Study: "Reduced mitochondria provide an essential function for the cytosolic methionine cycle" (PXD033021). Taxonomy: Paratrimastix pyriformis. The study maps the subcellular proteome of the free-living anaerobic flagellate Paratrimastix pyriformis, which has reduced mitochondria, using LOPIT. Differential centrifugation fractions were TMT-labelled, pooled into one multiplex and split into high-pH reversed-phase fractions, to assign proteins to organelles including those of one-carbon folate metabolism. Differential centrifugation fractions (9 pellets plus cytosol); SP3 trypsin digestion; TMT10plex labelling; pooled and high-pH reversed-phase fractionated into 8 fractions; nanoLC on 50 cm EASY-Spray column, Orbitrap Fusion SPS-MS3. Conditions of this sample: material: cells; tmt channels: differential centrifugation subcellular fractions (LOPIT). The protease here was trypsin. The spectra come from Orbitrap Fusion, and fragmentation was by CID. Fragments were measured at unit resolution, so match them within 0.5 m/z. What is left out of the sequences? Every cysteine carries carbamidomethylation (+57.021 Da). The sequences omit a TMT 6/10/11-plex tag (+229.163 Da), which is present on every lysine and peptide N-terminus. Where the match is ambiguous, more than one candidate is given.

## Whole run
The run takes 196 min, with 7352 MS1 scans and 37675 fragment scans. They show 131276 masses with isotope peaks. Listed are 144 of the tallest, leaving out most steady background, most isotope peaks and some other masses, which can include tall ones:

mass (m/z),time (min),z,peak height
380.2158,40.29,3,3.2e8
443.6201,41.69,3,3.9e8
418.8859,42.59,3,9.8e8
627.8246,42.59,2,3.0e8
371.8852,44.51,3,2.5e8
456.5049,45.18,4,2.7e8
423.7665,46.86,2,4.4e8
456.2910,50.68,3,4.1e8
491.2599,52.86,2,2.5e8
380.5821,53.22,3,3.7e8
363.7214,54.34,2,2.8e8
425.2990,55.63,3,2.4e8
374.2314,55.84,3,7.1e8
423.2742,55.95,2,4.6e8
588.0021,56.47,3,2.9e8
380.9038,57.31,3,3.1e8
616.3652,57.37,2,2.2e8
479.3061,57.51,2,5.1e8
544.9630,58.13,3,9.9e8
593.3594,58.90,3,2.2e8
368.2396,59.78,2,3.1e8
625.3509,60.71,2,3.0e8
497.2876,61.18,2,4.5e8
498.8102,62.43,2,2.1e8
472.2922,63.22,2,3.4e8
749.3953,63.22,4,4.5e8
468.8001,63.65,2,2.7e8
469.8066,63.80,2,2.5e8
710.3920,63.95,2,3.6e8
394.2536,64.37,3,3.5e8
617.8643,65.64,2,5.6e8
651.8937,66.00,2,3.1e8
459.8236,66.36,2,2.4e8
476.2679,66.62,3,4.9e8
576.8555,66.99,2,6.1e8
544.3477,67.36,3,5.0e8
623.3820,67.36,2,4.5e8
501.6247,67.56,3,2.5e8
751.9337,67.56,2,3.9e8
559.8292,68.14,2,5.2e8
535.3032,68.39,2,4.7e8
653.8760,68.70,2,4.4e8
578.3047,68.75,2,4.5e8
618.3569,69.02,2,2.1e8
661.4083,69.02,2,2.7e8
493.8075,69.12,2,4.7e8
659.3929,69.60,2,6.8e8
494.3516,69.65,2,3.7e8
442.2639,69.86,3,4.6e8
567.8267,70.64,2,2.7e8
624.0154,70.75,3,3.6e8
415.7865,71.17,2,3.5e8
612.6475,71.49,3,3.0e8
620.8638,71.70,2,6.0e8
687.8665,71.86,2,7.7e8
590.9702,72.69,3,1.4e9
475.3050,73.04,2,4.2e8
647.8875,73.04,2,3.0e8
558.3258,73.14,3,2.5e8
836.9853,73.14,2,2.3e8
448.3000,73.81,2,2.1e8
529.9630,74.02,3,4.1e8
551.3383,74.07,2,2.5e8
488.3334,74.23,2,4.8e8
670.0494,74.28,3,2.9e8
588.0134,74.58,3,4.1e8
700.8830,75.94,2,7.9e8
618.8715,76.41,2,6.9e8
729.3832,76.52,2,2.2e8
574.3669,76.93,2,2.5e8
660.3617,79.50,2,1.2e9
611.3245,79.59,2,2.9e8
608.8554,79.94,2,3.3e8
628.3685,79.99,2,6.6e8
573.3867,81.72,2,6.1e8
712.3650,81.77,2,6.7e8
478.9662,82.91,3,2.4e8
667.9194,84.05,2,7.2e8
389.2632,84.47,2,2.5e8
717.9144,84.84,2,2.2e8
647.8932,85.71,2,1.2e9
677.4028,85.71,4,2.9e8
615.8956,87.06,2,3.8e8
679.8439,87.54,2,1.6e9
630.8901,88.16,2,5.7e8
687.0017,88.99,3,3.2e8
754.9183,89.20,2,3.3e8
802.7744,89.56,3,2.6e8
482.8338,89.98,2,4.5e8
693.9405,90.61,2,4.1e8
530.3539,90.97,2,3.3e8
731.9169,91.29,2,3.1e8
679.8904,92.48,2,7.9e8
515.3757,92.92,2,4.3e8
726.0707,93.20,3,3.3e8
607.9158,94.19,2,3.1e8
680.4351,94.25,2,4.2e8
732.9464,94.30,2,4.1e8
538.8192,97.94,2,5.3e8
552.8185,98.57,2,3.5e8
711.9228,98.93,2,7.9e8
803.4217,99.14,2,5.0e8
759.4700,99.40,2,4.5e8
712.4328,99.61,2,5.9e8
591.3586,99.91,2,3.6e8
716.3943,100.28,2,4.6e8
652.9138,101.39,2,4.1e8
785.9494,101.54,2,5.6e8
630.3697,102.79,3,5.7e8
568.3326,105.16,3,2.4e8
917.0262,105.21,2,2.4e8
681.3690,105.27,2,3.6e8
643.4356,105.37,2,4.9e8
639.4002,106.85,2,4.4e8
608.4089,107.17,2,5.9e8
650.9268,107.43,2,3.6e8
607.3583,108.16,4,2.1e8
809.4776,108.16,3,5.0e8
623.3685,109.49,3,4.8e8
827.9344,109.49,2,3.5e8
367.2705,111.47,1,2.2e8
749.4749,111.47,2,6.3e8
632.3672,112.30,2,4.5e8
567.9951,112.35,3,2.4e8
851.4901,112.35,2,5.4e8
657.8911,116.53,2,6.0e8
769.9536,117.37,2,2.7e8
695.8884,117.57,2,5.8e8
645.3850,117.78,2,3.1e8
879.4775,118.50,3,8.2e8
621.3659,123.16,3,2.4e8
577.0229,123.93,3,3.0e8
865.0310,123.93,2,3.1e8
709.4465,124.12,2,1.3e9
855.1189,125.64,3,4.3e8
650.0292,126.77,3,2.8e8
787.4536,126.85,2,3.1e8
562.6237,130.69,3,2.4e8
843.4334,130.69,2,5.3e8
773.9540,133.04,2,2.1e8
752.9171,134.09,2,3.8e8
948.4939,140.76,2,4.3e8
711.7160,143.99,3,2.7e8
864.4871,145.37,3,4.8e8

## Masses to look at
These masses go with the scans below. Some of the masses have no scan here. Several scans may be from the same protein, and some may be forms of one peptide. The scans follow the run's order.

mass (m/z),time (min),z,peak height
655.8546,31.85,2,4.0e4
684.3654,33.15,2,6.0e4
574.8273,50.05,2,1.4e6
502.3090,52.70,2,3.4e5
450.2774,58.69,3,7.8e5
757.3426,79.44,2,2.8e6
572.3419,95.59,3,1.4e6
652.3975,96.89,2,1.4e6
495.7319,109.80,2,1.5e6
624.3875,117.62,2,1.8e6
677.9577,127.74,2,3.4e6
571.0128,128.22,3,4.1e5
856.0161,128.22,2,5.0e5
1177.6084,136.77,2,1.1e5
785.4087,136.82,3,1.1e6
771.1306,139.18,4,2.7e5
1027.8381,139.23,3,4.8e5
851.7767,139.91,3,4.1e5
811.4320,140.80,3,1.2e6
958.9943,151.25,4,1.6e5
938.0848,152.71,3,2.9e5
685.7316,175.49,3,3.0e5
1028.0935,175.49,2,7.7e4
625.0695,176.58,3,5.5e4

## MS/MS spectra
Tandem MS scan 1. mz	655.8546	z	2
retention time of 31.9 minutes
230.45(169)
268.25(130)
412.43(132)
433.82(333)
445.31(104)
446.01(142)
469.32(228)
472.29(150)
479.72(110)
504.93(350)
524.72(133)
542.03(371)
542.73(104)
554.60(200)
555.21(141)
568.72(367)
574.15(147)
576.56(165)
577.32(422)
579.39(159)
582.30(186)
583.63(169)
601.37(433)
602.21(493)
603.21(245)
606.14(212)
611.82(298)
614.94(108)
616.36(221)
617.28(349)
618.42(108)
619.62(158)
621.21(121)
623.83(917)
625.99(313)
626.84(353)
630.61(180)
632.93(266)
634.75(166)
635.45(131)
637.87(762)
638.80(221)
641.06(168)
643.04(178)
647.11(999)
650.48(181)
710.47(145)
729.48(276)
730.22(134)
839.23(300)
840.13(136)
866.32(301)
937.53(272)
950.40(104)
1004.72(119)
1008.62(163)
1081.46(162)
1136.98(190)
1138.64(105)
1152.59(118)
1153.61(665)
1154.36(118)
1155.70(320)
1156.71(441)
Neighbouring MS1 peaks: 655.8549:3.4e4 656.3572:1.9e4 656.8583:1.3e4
Peptide: LEEQHAAQR, secure, 99%
Source protein: Nucleoprotein TPR (PAPYR_10645, A0ABQ8U850)
Annotation: 445.31 -> y4, 582.30 -> y5, 710.47 -> y6, 472.29 -> b2, 601.37 -> b3, 729.48 -> b4, 866.32 -> b5, 433.82 -> b5²⁺, 937.53 -> b6, 1008.62 -> b7, 504.93 -> b7²⁺, 647.11 -> p-H2O²⁺

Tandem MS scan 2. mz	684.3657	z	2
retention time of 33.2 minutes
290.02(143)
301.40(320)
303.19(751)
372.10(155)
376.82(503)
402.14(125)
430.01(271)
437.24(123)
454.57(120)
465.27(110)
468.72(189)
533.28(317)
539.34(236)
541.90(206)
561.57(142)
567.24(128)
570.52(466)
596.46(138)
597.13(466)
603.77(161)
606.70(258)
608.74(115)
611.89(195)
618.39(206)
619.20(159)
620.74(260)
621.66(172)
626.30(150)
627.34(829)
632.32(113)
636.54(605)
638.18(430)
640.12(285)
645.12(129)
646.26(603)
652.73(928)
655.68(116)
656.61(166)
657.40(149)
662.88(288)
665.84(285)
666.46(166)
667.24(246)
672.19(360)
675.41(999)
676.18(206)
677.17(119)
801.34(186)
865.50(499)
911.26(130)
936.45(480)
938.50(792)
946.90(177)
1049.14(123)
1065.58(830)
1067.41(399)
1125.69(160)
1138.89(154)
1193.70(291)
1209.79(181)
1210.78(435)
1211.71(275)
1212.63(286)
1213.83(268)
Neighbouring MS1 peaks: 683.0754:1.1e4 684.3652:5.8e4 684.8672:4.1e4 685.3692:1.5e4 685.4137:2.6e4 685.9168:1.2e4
Peptide: AEHANLAEQR, secure, 99%
Source protein: Nucleoprotein TPR (PAPYR_10645, A0ABQ8U850)
Annotation: 303.19 -> y2, 801.34 -> y7, 938.50 -> y8, 1067.41 -> y9, 301.40 -> b1, 567.24 -> b3, 638.18 -> b4, 376.82 -> b5²⁺, 865.50 -> b6, 936.45 -> b7, 1065.58 -> b8, 533.28 -> b8²⁺, 1193.70 -> b9, 402.14 -> a2, 539.34 -> a3, 675.41 -> p-H2O²⁺

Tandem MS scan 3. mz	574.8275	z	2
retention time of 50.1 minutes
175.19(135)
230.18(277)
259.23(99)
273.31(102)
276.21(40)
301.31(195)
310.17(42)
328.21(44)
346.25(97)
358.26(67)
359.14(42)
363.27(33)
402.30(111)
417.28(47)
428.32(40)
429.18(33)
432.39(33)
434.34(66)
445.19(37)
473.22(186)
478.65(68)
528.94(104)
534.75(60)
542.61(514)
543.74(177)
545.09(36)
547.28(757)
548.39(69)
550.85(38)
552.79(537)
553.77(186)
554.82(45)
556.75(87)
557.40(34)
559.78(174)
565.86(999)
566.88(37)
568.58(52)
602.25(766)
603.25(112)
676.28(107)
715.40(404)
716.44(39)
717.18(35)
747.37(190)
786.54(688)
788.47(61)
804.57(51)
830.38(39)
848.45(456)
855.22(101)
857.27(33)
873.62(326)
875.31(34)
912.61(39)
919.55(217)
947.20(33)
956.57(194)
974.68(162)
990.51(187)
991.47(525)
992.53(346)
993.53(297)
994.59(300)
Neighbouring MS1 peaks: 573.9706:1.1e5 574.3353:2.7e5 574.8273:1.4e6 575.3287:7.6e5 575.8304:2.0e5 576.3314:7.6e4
Peptide: ATAELASTR, secure, 99%
Source protein: Nucleoprotein TPR (PAPYR_10645, A0ABQ8U850)
Annotation: 175.19 -> y1, 276.21 -> y2, 363.27 -> y3, 434.34 -> y4, 547.28 -> y5, 676.28 -> y6, 747.37 -> y7, 848.45 -> y8, 301.31 -> b1, 402.30 -> b2, 473.22 -> b3, 602.25 -> b4, 715.40 -> b5, 786.54 -> b6, 873.62 -> b7, 974.68 -> b8, 259.23 -> y2-NH3, 346.25 -> y3-NH3, 417.28 -> y4-NH3, 830.38 -> y8-H2O, 956.57 -> b8-H2O, 273.31 -> a1, 445.19 -> a3, 565.86 -> p-H2O²⁺, 548.39 -> y5 iso1, 603.25 -> b4 iso1, 716.44 -> b5 iso1

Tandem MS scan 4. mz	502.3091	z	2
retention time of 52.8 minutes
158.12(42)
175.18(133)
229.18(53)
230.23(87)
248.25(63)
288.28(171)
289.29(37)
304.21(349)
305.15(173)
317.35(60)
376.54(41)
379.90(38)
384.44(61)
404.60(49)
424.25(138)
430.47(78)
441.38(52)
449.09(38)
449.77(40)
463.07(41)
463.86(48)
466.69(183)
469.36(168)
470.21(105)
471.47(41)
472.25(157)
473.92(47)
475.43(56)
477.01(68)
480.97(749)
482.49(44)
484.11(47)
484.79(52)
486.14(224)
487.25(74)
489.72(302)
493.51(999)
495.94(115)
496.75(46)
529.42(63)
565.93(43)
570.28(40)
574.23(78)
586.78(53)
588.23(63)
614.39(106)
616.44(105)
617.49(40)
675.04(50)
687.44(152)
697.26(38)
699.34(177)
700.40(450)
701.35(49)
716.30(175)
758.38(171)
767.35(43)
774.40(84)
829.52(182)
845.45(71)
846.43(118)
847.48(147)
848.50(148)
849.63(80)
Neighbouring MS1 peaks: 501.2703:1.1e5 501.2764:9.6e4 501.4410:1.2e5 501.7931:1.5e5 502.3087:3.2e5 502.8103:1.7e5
Peptide: SIVSAAAR, probable, 90%
Source protein: Tubulin--tyrosine ligase-like protein 5 (PAPYR_2382, A0ABQ8USA3)
Annotation: 175.18 -> y1, 475.43 -> y5, 529.42 -> b3, 616.44 -> b4, 758.38 -> b6, 829.52 -> b7, 158.12 -> y1-NH3, 687.44 -> y7 or b5, 493.51 -> p-H2O²⁺, 617.49 -> b4 iso1

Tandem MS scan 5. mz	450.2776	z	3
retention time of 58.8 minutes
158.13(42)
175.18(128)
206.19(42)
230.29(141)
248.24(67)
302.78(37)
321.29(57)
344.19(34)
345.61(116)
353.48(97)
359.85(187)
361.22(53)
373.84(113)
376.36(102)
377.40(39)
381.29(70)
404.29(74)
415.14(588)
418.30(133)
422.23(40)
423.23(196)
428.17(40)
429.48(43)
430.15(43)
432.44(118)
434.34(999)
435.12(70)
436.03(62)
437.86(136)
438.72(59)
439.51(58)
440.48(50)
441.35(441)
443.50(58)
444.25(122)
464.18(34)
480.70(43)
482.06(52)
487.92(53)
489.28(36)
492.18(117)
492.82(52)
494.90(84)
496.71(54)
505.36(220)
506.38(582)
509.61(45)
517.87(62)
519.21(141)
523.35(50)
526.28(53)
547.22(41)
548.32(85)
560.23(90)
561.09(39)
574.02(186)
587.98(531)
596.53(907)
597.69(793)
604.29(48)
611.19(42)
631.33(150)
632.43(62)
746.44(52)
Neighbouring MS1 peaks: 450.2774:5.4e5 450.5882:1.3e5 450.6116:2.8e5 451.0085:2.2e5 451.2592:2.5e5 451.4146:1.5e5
Peptide: no confident match

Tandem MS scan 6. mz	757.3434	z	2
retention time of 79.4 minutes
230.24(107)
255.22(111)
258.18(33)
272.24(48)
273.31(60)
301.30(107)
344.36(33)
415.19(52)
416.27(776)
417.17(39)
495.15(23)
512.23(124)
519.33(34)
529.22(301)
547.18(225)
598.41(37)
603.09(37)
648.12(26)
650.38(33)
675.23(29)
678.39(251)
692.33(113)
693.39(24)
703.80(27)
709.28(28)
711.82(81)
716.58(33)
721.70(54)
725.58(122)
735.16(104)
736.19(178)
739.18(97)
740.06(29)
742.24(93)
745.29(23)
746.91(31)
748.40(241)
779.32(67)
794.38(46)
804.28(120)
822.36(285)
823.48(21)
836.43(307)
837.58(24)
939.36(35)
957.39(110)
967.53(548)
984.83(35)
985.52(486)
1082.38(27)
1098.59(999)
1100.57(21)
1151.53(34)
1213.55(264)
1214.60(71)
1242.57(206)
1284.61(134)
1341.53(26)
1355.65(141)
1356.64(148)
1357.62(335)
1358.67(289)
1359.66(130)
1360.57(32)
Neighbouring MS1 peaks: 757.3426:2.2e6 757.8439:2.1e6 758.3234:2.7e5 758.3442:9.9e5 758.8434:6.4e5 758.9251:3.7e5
Peptide: ADMMGSYPCPR, secure, 99%
Source protein: Serine/threonine-protein phosphatase (PAPYR_4344, A0ABQ8UK64)
Annotation: 272.24 -> y2, 529.22 -> y4, 692.33 -> y5, 779.32 -> y6, 836.43 -> y7, 967.53 -> y8, 1098.59 -> y9, 1213.55 -> y10, 301.30 -> b1, 416.27 -> b2, 547.18 -> b3, 678.39 -> b4, 822.36 -> b6, 985.52 -> b7, 1242.57 -> b9, 255.22 -> y2-NH3, 415.19 -> y3-NH3, 512.23 -> y4-NH3, 273.31 -> a1, 519.33 -> a3, 650.38 -> a4, 794.38 -> a6, 748.40 -> p-H2O²⁺, 417.17 -> b2 iso1, 693.39 -> y5 iso1, 823.48 -> b6 iso1, 837.58 -> y7 iso1

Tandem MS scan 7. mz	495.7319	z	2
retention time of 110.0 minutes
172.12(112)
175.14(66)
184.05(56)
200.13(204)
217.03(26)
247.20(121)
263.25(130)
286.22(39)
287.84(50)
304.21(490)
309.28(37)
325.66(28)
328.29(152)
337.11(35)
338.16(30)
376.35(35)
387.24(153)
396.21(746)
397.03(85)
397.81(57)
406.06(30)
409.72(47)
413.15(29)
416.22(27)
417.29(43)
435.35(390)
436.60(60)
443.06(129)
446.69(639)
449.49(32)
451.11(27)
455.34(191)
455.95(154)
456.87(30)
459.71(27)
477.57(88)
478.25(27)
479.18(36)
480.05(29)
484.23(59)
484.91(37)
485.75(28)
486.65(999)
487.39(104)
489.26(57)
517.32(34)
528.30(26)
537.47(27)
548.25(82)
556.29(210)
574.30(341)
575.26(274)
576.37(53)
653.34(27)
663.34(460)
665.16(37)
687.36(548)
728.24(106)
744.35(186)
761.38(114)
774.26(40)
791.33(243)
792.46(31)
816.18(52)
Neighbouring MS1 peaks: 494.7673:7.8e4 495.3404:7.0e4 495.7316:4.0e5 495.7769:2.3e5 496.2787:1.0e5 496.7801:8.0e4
Peptide: unassigned

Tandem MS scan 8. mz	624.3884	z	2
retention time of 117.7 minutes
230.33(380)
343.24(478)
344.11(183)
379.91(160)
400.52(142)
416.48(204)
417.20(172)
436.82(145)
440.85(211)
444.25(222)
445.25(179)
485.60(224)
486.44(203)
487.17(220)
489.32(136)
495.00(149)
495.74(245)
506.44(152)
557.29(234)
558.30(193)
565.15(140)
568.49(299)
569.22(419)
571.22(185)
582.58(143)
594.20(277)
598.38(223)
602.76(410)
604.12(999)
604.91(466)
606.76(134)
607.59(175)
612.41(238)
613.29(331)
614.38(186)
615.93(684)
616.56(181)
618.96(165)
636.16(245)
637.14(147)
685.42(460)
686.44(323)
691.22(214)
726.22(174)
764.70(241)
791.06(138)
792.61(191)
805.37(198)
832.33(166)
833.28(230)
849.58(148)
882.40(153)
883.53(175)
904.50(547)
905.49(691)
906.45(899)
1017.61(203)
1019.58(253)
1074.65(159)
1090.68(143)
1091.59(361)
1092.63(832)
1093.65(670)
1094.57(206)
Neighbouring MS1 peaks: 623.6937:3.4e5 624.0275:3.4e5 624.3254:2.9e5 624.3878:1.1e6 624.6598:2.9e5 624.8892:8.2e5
Peptide: LTIQFAIGR, probable, 90%
Source protein: COP9 signalosome complex subunit 7b (PAPYR_3874, A0ABQ8ULT3)
Annotation: 691.22 -> y6, 905.49 -> y8, 343.24 -> b1, 444.25 -> b2, 557.29 -> b3, 685.42 -> b4, 832.33 -> b5, 416.48 -> a2 or y4

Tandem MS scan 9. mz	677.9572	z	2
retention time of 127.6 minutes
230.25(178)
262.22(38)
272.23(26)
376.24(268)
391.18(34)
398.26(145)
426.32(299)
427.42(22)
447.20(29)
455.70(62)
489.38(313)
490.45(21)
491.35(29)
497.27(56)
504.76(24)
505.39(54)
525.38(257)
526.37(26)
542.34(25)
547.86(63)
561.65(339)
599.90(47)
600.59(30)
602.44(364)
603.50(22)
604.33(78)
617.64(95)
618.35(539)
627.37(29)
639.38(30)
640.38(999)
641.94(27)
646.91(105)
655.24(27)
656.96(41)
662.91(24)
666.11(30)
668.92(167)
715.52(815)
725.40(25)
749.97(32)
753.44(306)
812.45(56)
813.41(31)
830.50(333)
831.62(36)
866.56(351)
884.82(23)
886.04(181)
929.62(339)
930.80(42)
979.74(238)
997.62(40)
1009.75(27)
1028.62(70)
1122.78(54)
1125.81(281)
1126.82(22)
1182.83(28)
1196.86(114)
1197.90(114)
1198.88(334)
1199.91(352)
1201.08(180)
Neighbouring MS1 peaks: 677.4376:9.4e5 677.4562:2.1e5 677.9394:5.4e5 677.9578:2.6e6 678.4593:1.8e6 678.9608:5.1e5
Peptide: PVVDIILK, secure, 99%
Source protein: COP9 signalosome complex subunit 7b (PAPYR_3874, A0ABQ8ULT3)
Annotation: 376.24 -> y1, 489.38 -> y2, 602.44 -> y3, 715.52 -> y4, 830.50 -> y5, 929.62 -> y6, 1028.62 -> y7, 426.32 -> b2, 525.38 -> b3, 640.38 -> b4, 753.44 -> b5, 866.56 -> b6, 979.74 -> b7, 812.45 -> y5-H2O, 398.26 -> a2, 497.27 -> a3, 668.92 -> p-H2O²⁺, 427.42 -> b2 iso1, 490.45 -> y2 iso1, 526.37 -> b3 iso1, 603.50 -> y3 iso1, 813.41 -> y5-H2O iso1, 831.62 -> y5 iso1, 930.80 -> y6 iso1

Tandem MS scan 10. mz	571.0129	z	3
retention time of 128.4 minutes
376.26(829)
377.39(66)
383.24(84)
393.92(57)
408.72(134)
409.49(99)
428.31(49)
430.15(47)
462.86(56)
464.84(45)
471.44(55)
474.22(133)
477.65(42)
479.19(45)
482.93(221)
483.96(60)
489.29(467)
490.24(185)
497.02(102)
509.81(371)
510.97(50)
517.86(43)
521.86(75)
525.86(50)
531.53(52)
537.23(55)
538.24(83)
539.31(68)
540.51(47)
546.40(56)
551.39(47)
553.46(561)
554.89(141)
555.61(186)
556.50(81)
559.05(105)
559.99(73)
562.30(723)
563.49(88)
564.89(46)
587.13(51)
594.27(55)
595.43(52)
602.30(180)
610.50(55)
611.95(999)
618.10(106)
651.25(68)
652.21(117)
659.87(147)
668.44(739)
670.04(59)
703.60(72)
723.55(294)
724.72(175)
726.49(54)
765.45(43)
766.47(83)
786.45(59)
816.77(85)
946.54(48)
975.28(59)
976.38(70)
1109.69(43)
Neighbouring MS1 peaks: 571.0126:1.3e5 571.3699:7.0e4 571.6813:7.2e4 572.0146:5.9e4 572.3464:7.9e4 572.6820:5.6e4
Peptide: TGTLIACYLIK, secure, 99%
Source protein: protein-tyrosine-phosphatase (PAPYR_5070, A0ABQ8UNW3)
Annotation: 376.26 -> y1, 489.29 -> y2, 765.45 -> y4, 383.24 -> y4²⁺, 1109.69 -> y7, 786.45 -> b6, 946.54 -> b7, 474.22 -> b7²⁺, 668.44 -> b10²⁺, 555.61 -> y7²⁺ or b8²⁺, 602.30 -> b4 or y3, 611.95 -> y8²⁺ or b9²⁺, 377.39 -> y1 iso1, 490.24 -> y2 iso1

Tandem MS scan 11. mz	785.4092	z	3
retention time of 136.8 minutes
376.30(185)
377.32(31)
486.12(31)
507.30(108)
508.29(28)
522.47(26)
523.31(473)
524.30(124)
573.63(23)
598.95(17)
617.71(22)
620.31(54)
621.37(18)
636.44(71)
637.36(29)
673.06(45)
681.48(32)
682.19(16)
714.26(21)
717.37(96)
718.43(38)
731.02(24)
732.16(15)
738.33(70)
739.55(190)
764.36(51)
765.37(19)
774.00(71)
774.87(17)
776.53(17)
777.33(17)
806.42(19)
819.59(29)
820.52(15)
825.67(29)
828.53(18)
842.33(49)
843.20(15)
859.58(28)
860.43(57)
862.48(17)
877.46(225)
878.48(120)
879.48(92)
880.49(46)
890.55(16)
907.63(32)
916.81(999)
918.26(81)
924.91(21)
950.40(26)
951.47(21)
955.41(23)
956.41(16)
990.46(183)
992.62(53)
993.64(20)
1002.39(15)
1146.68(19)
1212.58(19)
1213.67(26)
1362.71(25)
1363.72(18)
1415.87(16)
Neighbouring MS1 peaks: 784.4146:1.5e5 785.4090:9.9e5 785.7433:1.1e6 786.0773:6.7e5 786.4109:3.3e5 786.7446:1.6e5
Peptide: GGYPLCPGDSEIDQLFK, secure, 99%
Source protein: cyclin-dependent kinase (PAPYR_7368, A0ABQ8UHM5)
Annotation: 376.30 -> y1, 523.31 -> y2, 636.44 -> y3, 764.36 -> y4, 879.48 -> y5, 992.62 -> y6, 739.55 -> y11²⁺, 819.59 -> y12²⁺, 507.30 -> b3, 717.37 -> b5, 877.46 -> b6, 738.33 -> b12²⁺, 916.81 -> b15²⁺, 990.46 -> b16²⁺, 907.63 -> b15-H2O²⁺, 377.32 -> y1 iso1, 508.29 -> b3 iso1, 524.30 -> y2 iso1, 637.36 -> y3 iso1, 718.43 -> b5 iso1, 765.37 -> y4 iso1, 878.48 -> b6 iso1, 880.49 -> y5 iso1, 993.64 -> y6 iso1

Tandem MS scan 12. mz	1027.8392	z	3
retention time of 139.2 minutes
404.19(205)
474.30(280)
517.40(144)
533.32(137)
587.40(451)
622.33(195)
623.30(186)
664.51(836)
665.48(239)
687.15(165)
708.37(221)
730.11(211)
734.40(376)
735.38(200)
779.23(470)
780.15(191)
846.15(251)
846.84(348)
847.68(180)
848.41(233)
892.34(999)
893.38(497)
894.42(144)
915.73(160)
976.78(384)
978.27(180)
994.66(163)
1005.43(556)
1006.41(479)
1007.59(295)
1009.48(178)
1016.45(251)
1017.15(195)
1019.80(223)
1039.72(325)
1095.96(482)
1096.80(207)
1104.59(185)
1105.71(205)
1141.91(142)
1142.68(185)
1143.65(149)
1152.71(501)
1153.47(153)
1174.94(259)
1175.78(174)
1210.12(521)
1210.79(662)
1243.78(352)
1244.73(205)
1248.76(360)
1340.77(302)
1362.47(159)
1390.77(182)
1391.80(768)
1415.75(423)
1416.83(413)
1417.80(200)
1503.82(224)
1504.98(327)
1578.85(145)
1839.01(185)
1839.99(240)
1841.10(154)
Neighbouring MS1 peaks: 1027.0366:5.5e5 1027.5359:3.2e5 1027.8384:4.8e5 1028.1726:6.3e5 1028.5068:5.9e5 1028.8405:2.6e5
Peptide: MLIFGGQGANGDLYGDTHILDMETQR, secure, 99%
Source protein: Serine/threonine-protein phosphatase (PAPYR_4344, A0ABQ8UK64)
Annotation: 404.19 -> y3, 533.32 -> y4, 664.51 -> y5, 779.23 -> y6, 892.34 -> y7, 1005.43 -> y8, 1142.68 -> y9, 1243.78 -> y10, 1415.75 -> y12, 708.37 -> y12²⁺, 1578.85 -> y13, 846.84 -> y14²⁺, 1174.94 -> y22²⁺, 474.30 -> b2, 587.40 -> b3, 734.40 -> b4, 848.41 -> b6, 976.78 -> b7, 517.40 -> b8²⁺, 1104.59 -> b9, 1390.77 -> b12, 1503.82 -> b13, 1839.01 -> b16, 1095.96 -> b19²⁺, 622.33 -> y10²⁺ or y16³⁺, 665.48 -> y5 iso1, 735.38 -> b4 iso1, 780.15 -> y6 iso1, 893.38 -> y7 iso1, 1143.65 -> y9 iso1, 1244.73 -> y10 iso1, 1416.83 -> y12 iso1, 1839.99 -> b16 iso1

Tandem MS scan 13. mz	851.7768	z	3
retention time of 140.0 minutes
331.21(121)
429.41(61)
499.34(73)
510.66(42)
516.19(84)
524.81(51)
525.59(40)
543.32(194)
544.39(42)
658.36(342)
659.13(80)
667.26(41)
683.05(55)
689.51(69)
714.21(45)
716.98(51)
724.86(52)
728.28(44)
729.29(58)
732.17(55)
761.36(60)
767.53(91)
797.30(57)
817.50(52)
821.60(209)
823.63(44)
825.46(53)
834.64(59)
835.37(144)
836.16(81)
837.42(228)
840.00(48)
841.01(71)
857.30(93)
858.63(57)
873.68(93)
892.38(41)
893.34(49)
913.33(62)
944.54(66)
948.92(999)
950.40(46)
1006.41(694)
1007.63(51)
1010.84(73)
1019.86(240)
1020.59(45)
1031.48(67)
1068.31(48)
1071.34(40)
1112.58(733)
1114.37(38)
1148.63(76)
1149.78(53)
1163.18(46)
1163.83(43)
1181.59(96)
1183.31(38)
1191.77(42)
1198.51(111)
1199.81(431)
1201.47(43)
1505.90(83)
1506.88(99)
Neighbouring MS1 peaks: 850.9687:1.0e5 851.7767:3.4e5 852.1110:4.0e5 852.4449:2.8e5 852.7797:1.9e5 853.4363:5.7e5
Peptide: TPDDAYRPFLGAYPPFPPFR, secure, 99%
Source protein: protein-tyrosine-phosphatase (PAPYR_5070, A0ABQ8UNW3)
Annotation: 516.19 -> y4, 857.30 -> y7, 429.41 -> y7²⁺, 1020.59 -> y8, 1148.63 -> y10, 1505.90 -> y13, 948.92 -> y16²⁺, 1006.41 -> y17²⁺, 331.21 -> b1, 543.32 -> b3, 658.36 -> b4, 729.29 -> b5, 892.38 -> b6, 524.81 -> b7²⁺, 767.53 -> b12²⁺, 1019.86 -> b16²⁺, 1068.31 -> b17²⁺, 499.34 -> y4-NH3, 1031.48 -> b7-NH3, 840.00 -> b13-H2O²⁺, 1181.59 -> b19-NH3²⁺ or b19-H2O²⁺, 544.39 -> b3 iso1, 1149.78 -> y10 iso1

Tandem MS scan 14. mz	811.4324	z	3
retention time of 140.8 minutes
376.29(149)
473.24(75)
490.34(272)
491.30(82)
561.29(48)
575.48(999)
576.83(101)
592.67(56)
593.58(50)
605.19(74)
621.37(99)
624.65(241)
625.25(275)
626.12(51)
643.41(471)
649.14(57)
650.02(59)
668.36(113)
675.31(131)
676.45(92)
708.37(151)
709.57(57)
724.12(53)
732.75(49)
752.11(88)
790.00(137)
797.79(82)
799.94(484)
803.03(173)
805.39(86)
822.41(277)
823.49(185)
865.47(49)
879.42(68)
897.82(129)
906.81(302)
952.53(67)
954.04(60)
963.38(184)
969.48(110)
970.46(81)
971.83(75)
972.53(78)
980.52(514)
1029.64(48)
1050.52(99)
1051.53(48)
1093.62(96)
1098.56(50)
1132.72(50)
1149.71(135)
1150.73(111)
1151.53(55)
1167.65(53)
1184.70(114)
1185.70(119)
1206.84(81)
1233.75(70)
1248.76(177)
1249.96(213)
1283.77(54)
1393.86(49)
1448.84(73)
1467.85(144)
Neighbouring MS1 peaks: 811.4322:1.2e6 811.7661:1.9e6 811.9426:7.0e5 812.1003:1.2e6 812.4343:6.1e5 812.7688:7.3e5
Peptide: GAGFLFGGNVVSQFNSMNK, secure, 99%
Source protein: Serine/threonine-protein phosphatase (PAPYR_9481, A0ABQ8UBW1)
Annotation: 376.29 -> y1, 490.34 -> y2, 621.37 -> y3, 708.37 -> y4, 969.48 -> y6, 1184.70 -> y8, 1283.77 -> y9, 675.31 -> b5, 1050.52 -> b9, 1149.71 -> b10, 575.48 -> b10²⁺, 1248.76 -> b11, 625.25 -> b11²⁺, 668.36 -> b12²⁺, 732.75 -> b13²⁺, 906.81 -> b16²⁺, 473.24 -> y2-NH3, 952.53 -> y6-NH3, 1167.65 -> y8-NH3, 822.41 -> y5 or b6, 491.30 -> y2 iso1, 709.57 -> y4 iso1, 970.46 -> y6 iso1, 1051.53 -> b9 iso1, 1150.73 -> b10 iso1

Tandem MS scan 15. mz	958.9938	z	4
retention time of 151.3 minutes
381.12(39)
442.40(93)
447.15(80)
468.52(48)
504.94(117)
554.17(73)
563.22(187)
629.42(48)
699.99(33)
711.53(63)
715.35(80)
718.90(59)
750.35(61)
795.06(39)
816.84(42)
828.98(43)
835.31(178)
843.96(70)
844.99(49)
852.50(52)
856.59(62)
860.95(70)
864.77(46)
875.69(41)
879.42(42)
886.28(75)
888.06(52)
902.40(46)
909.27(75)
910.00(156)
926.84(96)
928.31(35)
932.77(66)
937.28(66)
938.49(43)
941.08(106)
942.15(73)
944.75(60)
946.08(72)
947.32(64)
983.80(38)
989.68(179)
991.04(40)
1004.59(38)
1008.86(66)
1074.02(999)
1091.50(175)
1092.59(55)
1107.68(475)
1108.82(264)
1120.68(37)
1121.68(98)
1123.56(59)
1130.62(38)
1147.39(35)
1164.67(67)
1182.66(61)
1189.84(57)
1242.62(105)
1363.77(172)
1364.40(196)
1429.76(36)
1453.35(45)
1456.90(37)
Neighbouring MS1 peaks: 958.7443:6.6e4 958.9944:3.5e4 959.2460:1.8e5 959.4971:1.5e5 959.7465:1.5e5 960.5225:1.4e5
Peptide: IVPGPEDAVPDPASLPAPPPSVAPLQPDEEAM(ox)LDR, probable, 90%
Source protein: Serine/threonine-protein phosphatase (PAPYR_4344, A0ABQ8UK64)
Annotation: 750.35 -> y6, 879.42 -> y7, 1091.50 -> y9, 1429.76 -> y12, 715.35 -> y12²⁺, 941.08 -> y17²⁺, 989.68 -> y18²⁺, 1363.77 -> y26²⁺, 442.40 -> b2, 504.94 -> b8²⁺, 1107.68 -> b9, 1074.02 -> y20²⁺ or b20²⁺, 1242.62 -> b24-H2O²⁺ or b24-NH3²⁺, 1092.59 -> y9 iso1, 1108.82 -> b9 iso1

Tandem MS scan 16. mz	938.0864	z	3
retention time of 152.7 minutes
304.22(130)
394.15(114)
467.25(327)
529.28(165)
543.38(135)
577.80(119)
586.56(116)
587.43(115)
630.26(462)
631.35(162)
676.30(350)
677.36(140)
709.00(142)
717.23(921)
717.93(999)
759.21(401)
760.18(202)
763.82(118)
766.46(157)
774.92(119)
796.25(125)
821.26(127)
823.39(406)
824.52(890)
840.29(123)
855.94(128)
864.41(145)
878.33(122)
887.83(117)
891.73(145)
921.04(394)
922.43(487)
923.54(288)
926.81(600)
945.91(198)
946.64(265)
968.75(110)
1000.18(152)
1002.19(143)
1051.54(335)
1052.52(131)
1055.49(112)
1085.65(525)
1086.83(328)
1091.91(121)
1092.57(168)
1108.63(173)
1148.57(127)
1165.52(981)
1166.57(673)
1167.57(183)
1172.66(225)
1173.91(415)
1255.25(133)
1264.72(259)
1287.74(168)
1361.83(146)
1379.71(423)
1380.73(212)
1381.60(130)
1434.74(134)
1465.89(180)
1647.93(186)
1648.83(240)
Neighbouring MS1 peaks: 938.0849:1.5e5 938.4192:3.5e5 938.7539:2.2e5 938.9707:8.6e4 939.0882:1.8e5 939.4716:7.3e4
Peptide: ANNFFDFSNFDVNEYEYYER, secure, 99%
Source protein: protein-tyrosine-phosphatase (PAPYR_5070, A0ABQ8UNW3)
Annotation: 304.22 -> y2, 467.25 -> y3, 630.26 -> y4, 759.21 -> y5, 922.43 -> y6, 1051.54 -> y7, 1165.52 -> y8, 1264.72 -> y9, 1379.71 -> y10, 763.82 -> y11²⁺, 821.26 -> y12²⁺, 864.41 -> y13²⁺, 529.28 -> b3, 676.30 -> b4, 823.39 -> b5, 1085.65 -> b7, 1172.66 -> b8, 717.23 -> b10²⁺, 774.92 -> b11²⁺, 1647.93 -> b12, 824.52 -> b12²⁺, 945.91 -> b14²⁺, 1091.91 -> b16²⁺, 1173.91 -> b17²⁺, 1255.25 -> b18²⁺, 1148.57 -> y8-NH3, 631.35 -> y4 iso1, 677.36 -> b4 iso1, 760.18 -> y5 iso1, 923.54 -> y6 iso1, 1052.52 -> y7 iso1, 1086.83 -> b7 iso1, 1166.57 -> y8 iso1, 1380.73 -> y10 iso1

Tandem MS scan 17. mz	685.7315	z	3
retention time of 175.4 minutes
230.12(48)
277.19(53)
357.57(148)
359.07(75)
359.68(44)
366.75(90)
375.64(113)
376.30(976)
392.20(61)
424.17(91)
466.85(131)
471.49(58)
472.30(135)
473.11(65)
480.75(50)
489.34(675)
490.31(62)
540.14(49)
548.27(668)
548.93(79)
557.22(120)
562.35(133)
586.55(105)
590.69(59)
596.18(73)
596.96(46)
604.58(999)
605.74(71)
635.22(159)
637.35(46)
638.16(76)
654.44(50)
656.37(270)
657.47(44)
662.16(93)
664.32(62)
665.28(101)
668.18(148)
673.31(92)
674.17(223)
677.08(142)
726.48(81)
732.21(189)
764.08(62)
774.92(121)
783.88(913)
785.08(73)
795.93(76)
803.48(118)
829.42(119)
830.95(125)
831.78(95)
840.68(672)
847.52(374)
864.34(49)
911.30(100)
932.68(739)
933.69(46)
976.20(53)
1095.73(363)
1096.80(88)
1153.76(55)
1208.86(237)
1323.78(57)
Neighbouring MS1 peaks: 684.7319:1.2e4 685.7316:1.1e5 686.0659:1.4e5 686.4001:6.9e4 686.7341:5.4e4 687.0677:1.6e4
Peptide: LTLVFEYLDQDLK, secure, 99%
Source protein: cyclin-dependent kinase (PAPYR_7368, A0ABQ8UHM5)
Annotation: 376.30 -> y1, 489.34 -> y2, 604.58 -> y3, 366.75 -> y4²⁺, 847.52 -> y5, 424.17 -> y5²⁺, 480.75 -> y6²⁺, 562.35 -> y7²⁺, 557.22 -> b3, 656.37 -> b4, 803.48 -> b5, 932.68 -> b6, 466.85 -> b6²⁺, 1095.73 -> b7, 548.27 -> b7²⁺, 1208.86 -> b8, 1323.78 -> b9, 726.48 -> b10²⁺, 783.88 -> b11²⁺, 840.68 -> b12²⁺, 829.42 -> y5-H2O, 774.92 -> b11-H2O²⁺, 490.31 -> y2 iso1, 605.74 -> y3 iso1, 657.47 -> b4 iso1, 933.69 -> b6 iso1, 1096.80 -> b7 iso1

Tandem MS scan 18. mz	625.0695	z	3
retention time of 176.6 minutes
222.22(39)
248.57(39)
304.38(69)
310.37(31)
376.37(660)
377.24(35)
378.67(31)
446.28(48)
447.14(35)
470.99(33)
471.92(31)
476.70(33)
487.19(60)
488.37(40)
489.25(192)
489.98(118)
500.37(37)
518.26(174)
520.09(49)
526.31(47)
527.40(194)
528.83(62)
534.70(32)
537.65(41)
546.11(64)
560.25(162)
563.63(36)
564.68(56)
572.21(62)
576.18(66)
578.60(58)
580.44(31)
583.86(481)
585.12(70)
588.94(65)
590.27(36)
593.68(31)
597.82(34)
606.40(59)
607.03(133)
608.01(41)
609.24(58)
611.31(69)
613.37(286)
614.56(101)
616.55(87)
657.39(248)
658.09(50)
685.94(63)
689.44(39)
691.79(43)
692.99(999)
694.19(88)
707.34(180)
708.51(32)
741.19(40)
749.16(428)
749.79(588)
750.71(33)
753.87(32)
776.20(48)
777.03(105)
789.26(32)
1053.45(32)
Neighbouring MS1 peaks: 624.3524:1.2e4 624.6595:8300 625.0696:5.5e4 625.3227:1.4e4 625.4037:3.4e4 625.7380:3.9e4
Peptide: NSVPVITLLFALK, probable, 95%
Source protein: Serine/threonine-protein phosphatase (PAPYR_4344, A0ABQ8UK64)
Annotation: 376.37 -> y1, 489.25 -> y2, 560.25 -> y3, 707.34 -> y4, 1053.45 -> b8, 527.40 -> b8²⁺, 583.86 -> b9²⁺, 657.39 -> b10²⁺, 692.99 -> b11²⁺, 749.79 -> b12²⁺, 609.24 -> b4-H2O, 518.26 -> y7²⁺ or b8-H2O²⁺, 377.24 -> y1 iso1, 708.51 -> y4 iso1

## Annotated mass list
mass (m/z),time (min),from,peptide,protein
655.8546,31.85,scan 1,LEEQHAAQR,Nucleoprotein TPR (A0ABQ8U850)
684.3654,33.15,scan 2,AEHANLAEQR,Nucleoprotein TPR (A0ABQ8U850)
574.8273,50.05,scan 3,ATAELASTR,Nucleoprotein TPR (A0ABQ8U850)
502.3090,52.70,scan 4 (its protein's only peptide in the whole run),SIVSAAAR,Tubulin--tyrosine ligase-like protein 5 (A0ABQ8USA3) (rests on one peptide)
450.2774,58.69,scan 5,unlabelled,-
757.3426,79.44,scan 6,ADMMGSYPCPR,Serine/threonine-protein phosphatase (A0ABQ8UK64)
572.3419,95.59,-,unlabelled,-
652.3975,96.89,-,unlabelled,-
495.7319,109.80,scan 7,unlabelled,-
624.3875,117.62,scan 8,LTIQFAIGR,COP9 signalosome complex subunit 7b (A0ABQ8ULT3)
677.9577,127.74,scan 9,PVVDIILK,COP9 signalosome complex subunit 7b (A0ABQ8ULT3)
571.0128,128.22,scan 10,TGTLIACYLIK,protein-tyrosine-phosphatase (A0ABQ8UNW3)
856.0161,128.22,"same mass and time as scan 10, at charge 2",TGTLIACYLIK,protein-tyrosine-phosphatase (A0ABQ8UNW3)
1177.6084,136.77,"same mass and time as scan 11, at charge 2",GGYPLCPGDSEIDQLFK,cyclin-dependent kinase (A0ABQ8UHM5)
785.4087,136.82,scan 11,GGYPLCPGDSEIDQLFK,cyclin-dependent kinase (A0ABQ8UHM5)
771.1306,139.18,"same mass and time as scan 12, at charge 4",MLIFGGQGANGDLYGDTHILDMETQR,Serine/threonine-protein phosphatase (A0ABQ8UK64)
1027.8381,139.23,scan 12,MLIFGGQGANGDLYGDTHILDMETQR,Serine/threonine-protein phosphatase (A0ABQ8UK64)
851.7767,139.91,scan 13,TPDDAYRPFLGAYPPFPPFR,protein-tyrosine-phosphatase (A0ABQ8UNW3)
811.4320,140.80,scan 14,GAGFLFGGNVVSQFNSMNK,Serine/threonine-protein phosphatase (A0ABQ8UBW1)
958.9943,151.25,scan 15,IVPGPEDAVPDPASLPAPPPSVAPLQPDEEAM(ox)LDR,Serine/threonine-protein phosphatase (A0ABQ8UK64)
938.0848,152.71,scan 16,ANNFFDFSNFDVNEYEYYER,protein-tyrosine-phosphatase (A0ABQ8UNW3)
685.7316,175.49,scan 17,LTLVFEYLDQDLK,cyclin-dependent kinase (A0ABQ8UHM5)
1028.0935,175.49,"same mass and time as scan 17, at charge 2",LTLVFEYLDQDLK,cyclin-dependent kinase (A0ABQ8UHM5)
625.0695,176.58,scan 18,NSVPVITLLFALK,Serine/threonine-protein phosphatase (A0ABQ8UK64)

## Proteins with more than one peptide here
- Scans 1, 2 and 3: 3 peptides of Nucleoprotein TPR (PAPYR_10645, A0ABQ8U850). These scans cover residues 792-800, 806-814 and 1224-1233 of its 1552 residues.
- Scans 6, 12, 15 and 18: 4 peptides of Serine/threonine-protein phosphatase (PAPYR_4344, A0ABQ8UK64). These scans cover residues 283-308, 412-422, 549-583 and 669-681 of its 1091 residues.
- Scans 8 and 9: 2 peptides of COP9 signalosome complex subunit 7b (PAPYR_3874, A0ABQ8ULT3). These scans cover residues 23-30 and 150-158 of its 262 residues.
- Scans 10, 13 and 16: 3 peptides of protein-tyrosine-phosphatase (PAPYR_5070, A0ABQ8UNW3). These scans cover residues 107-126, 151-170 and 310-320 of its 862 residues.
- Scans 11 and 17: 2 peptides of cyclin-dependent kinase (PAPYR_7368, A0ABQ8UHM5). These scans cover residues 91-103 and 216-232 of its 312 residues.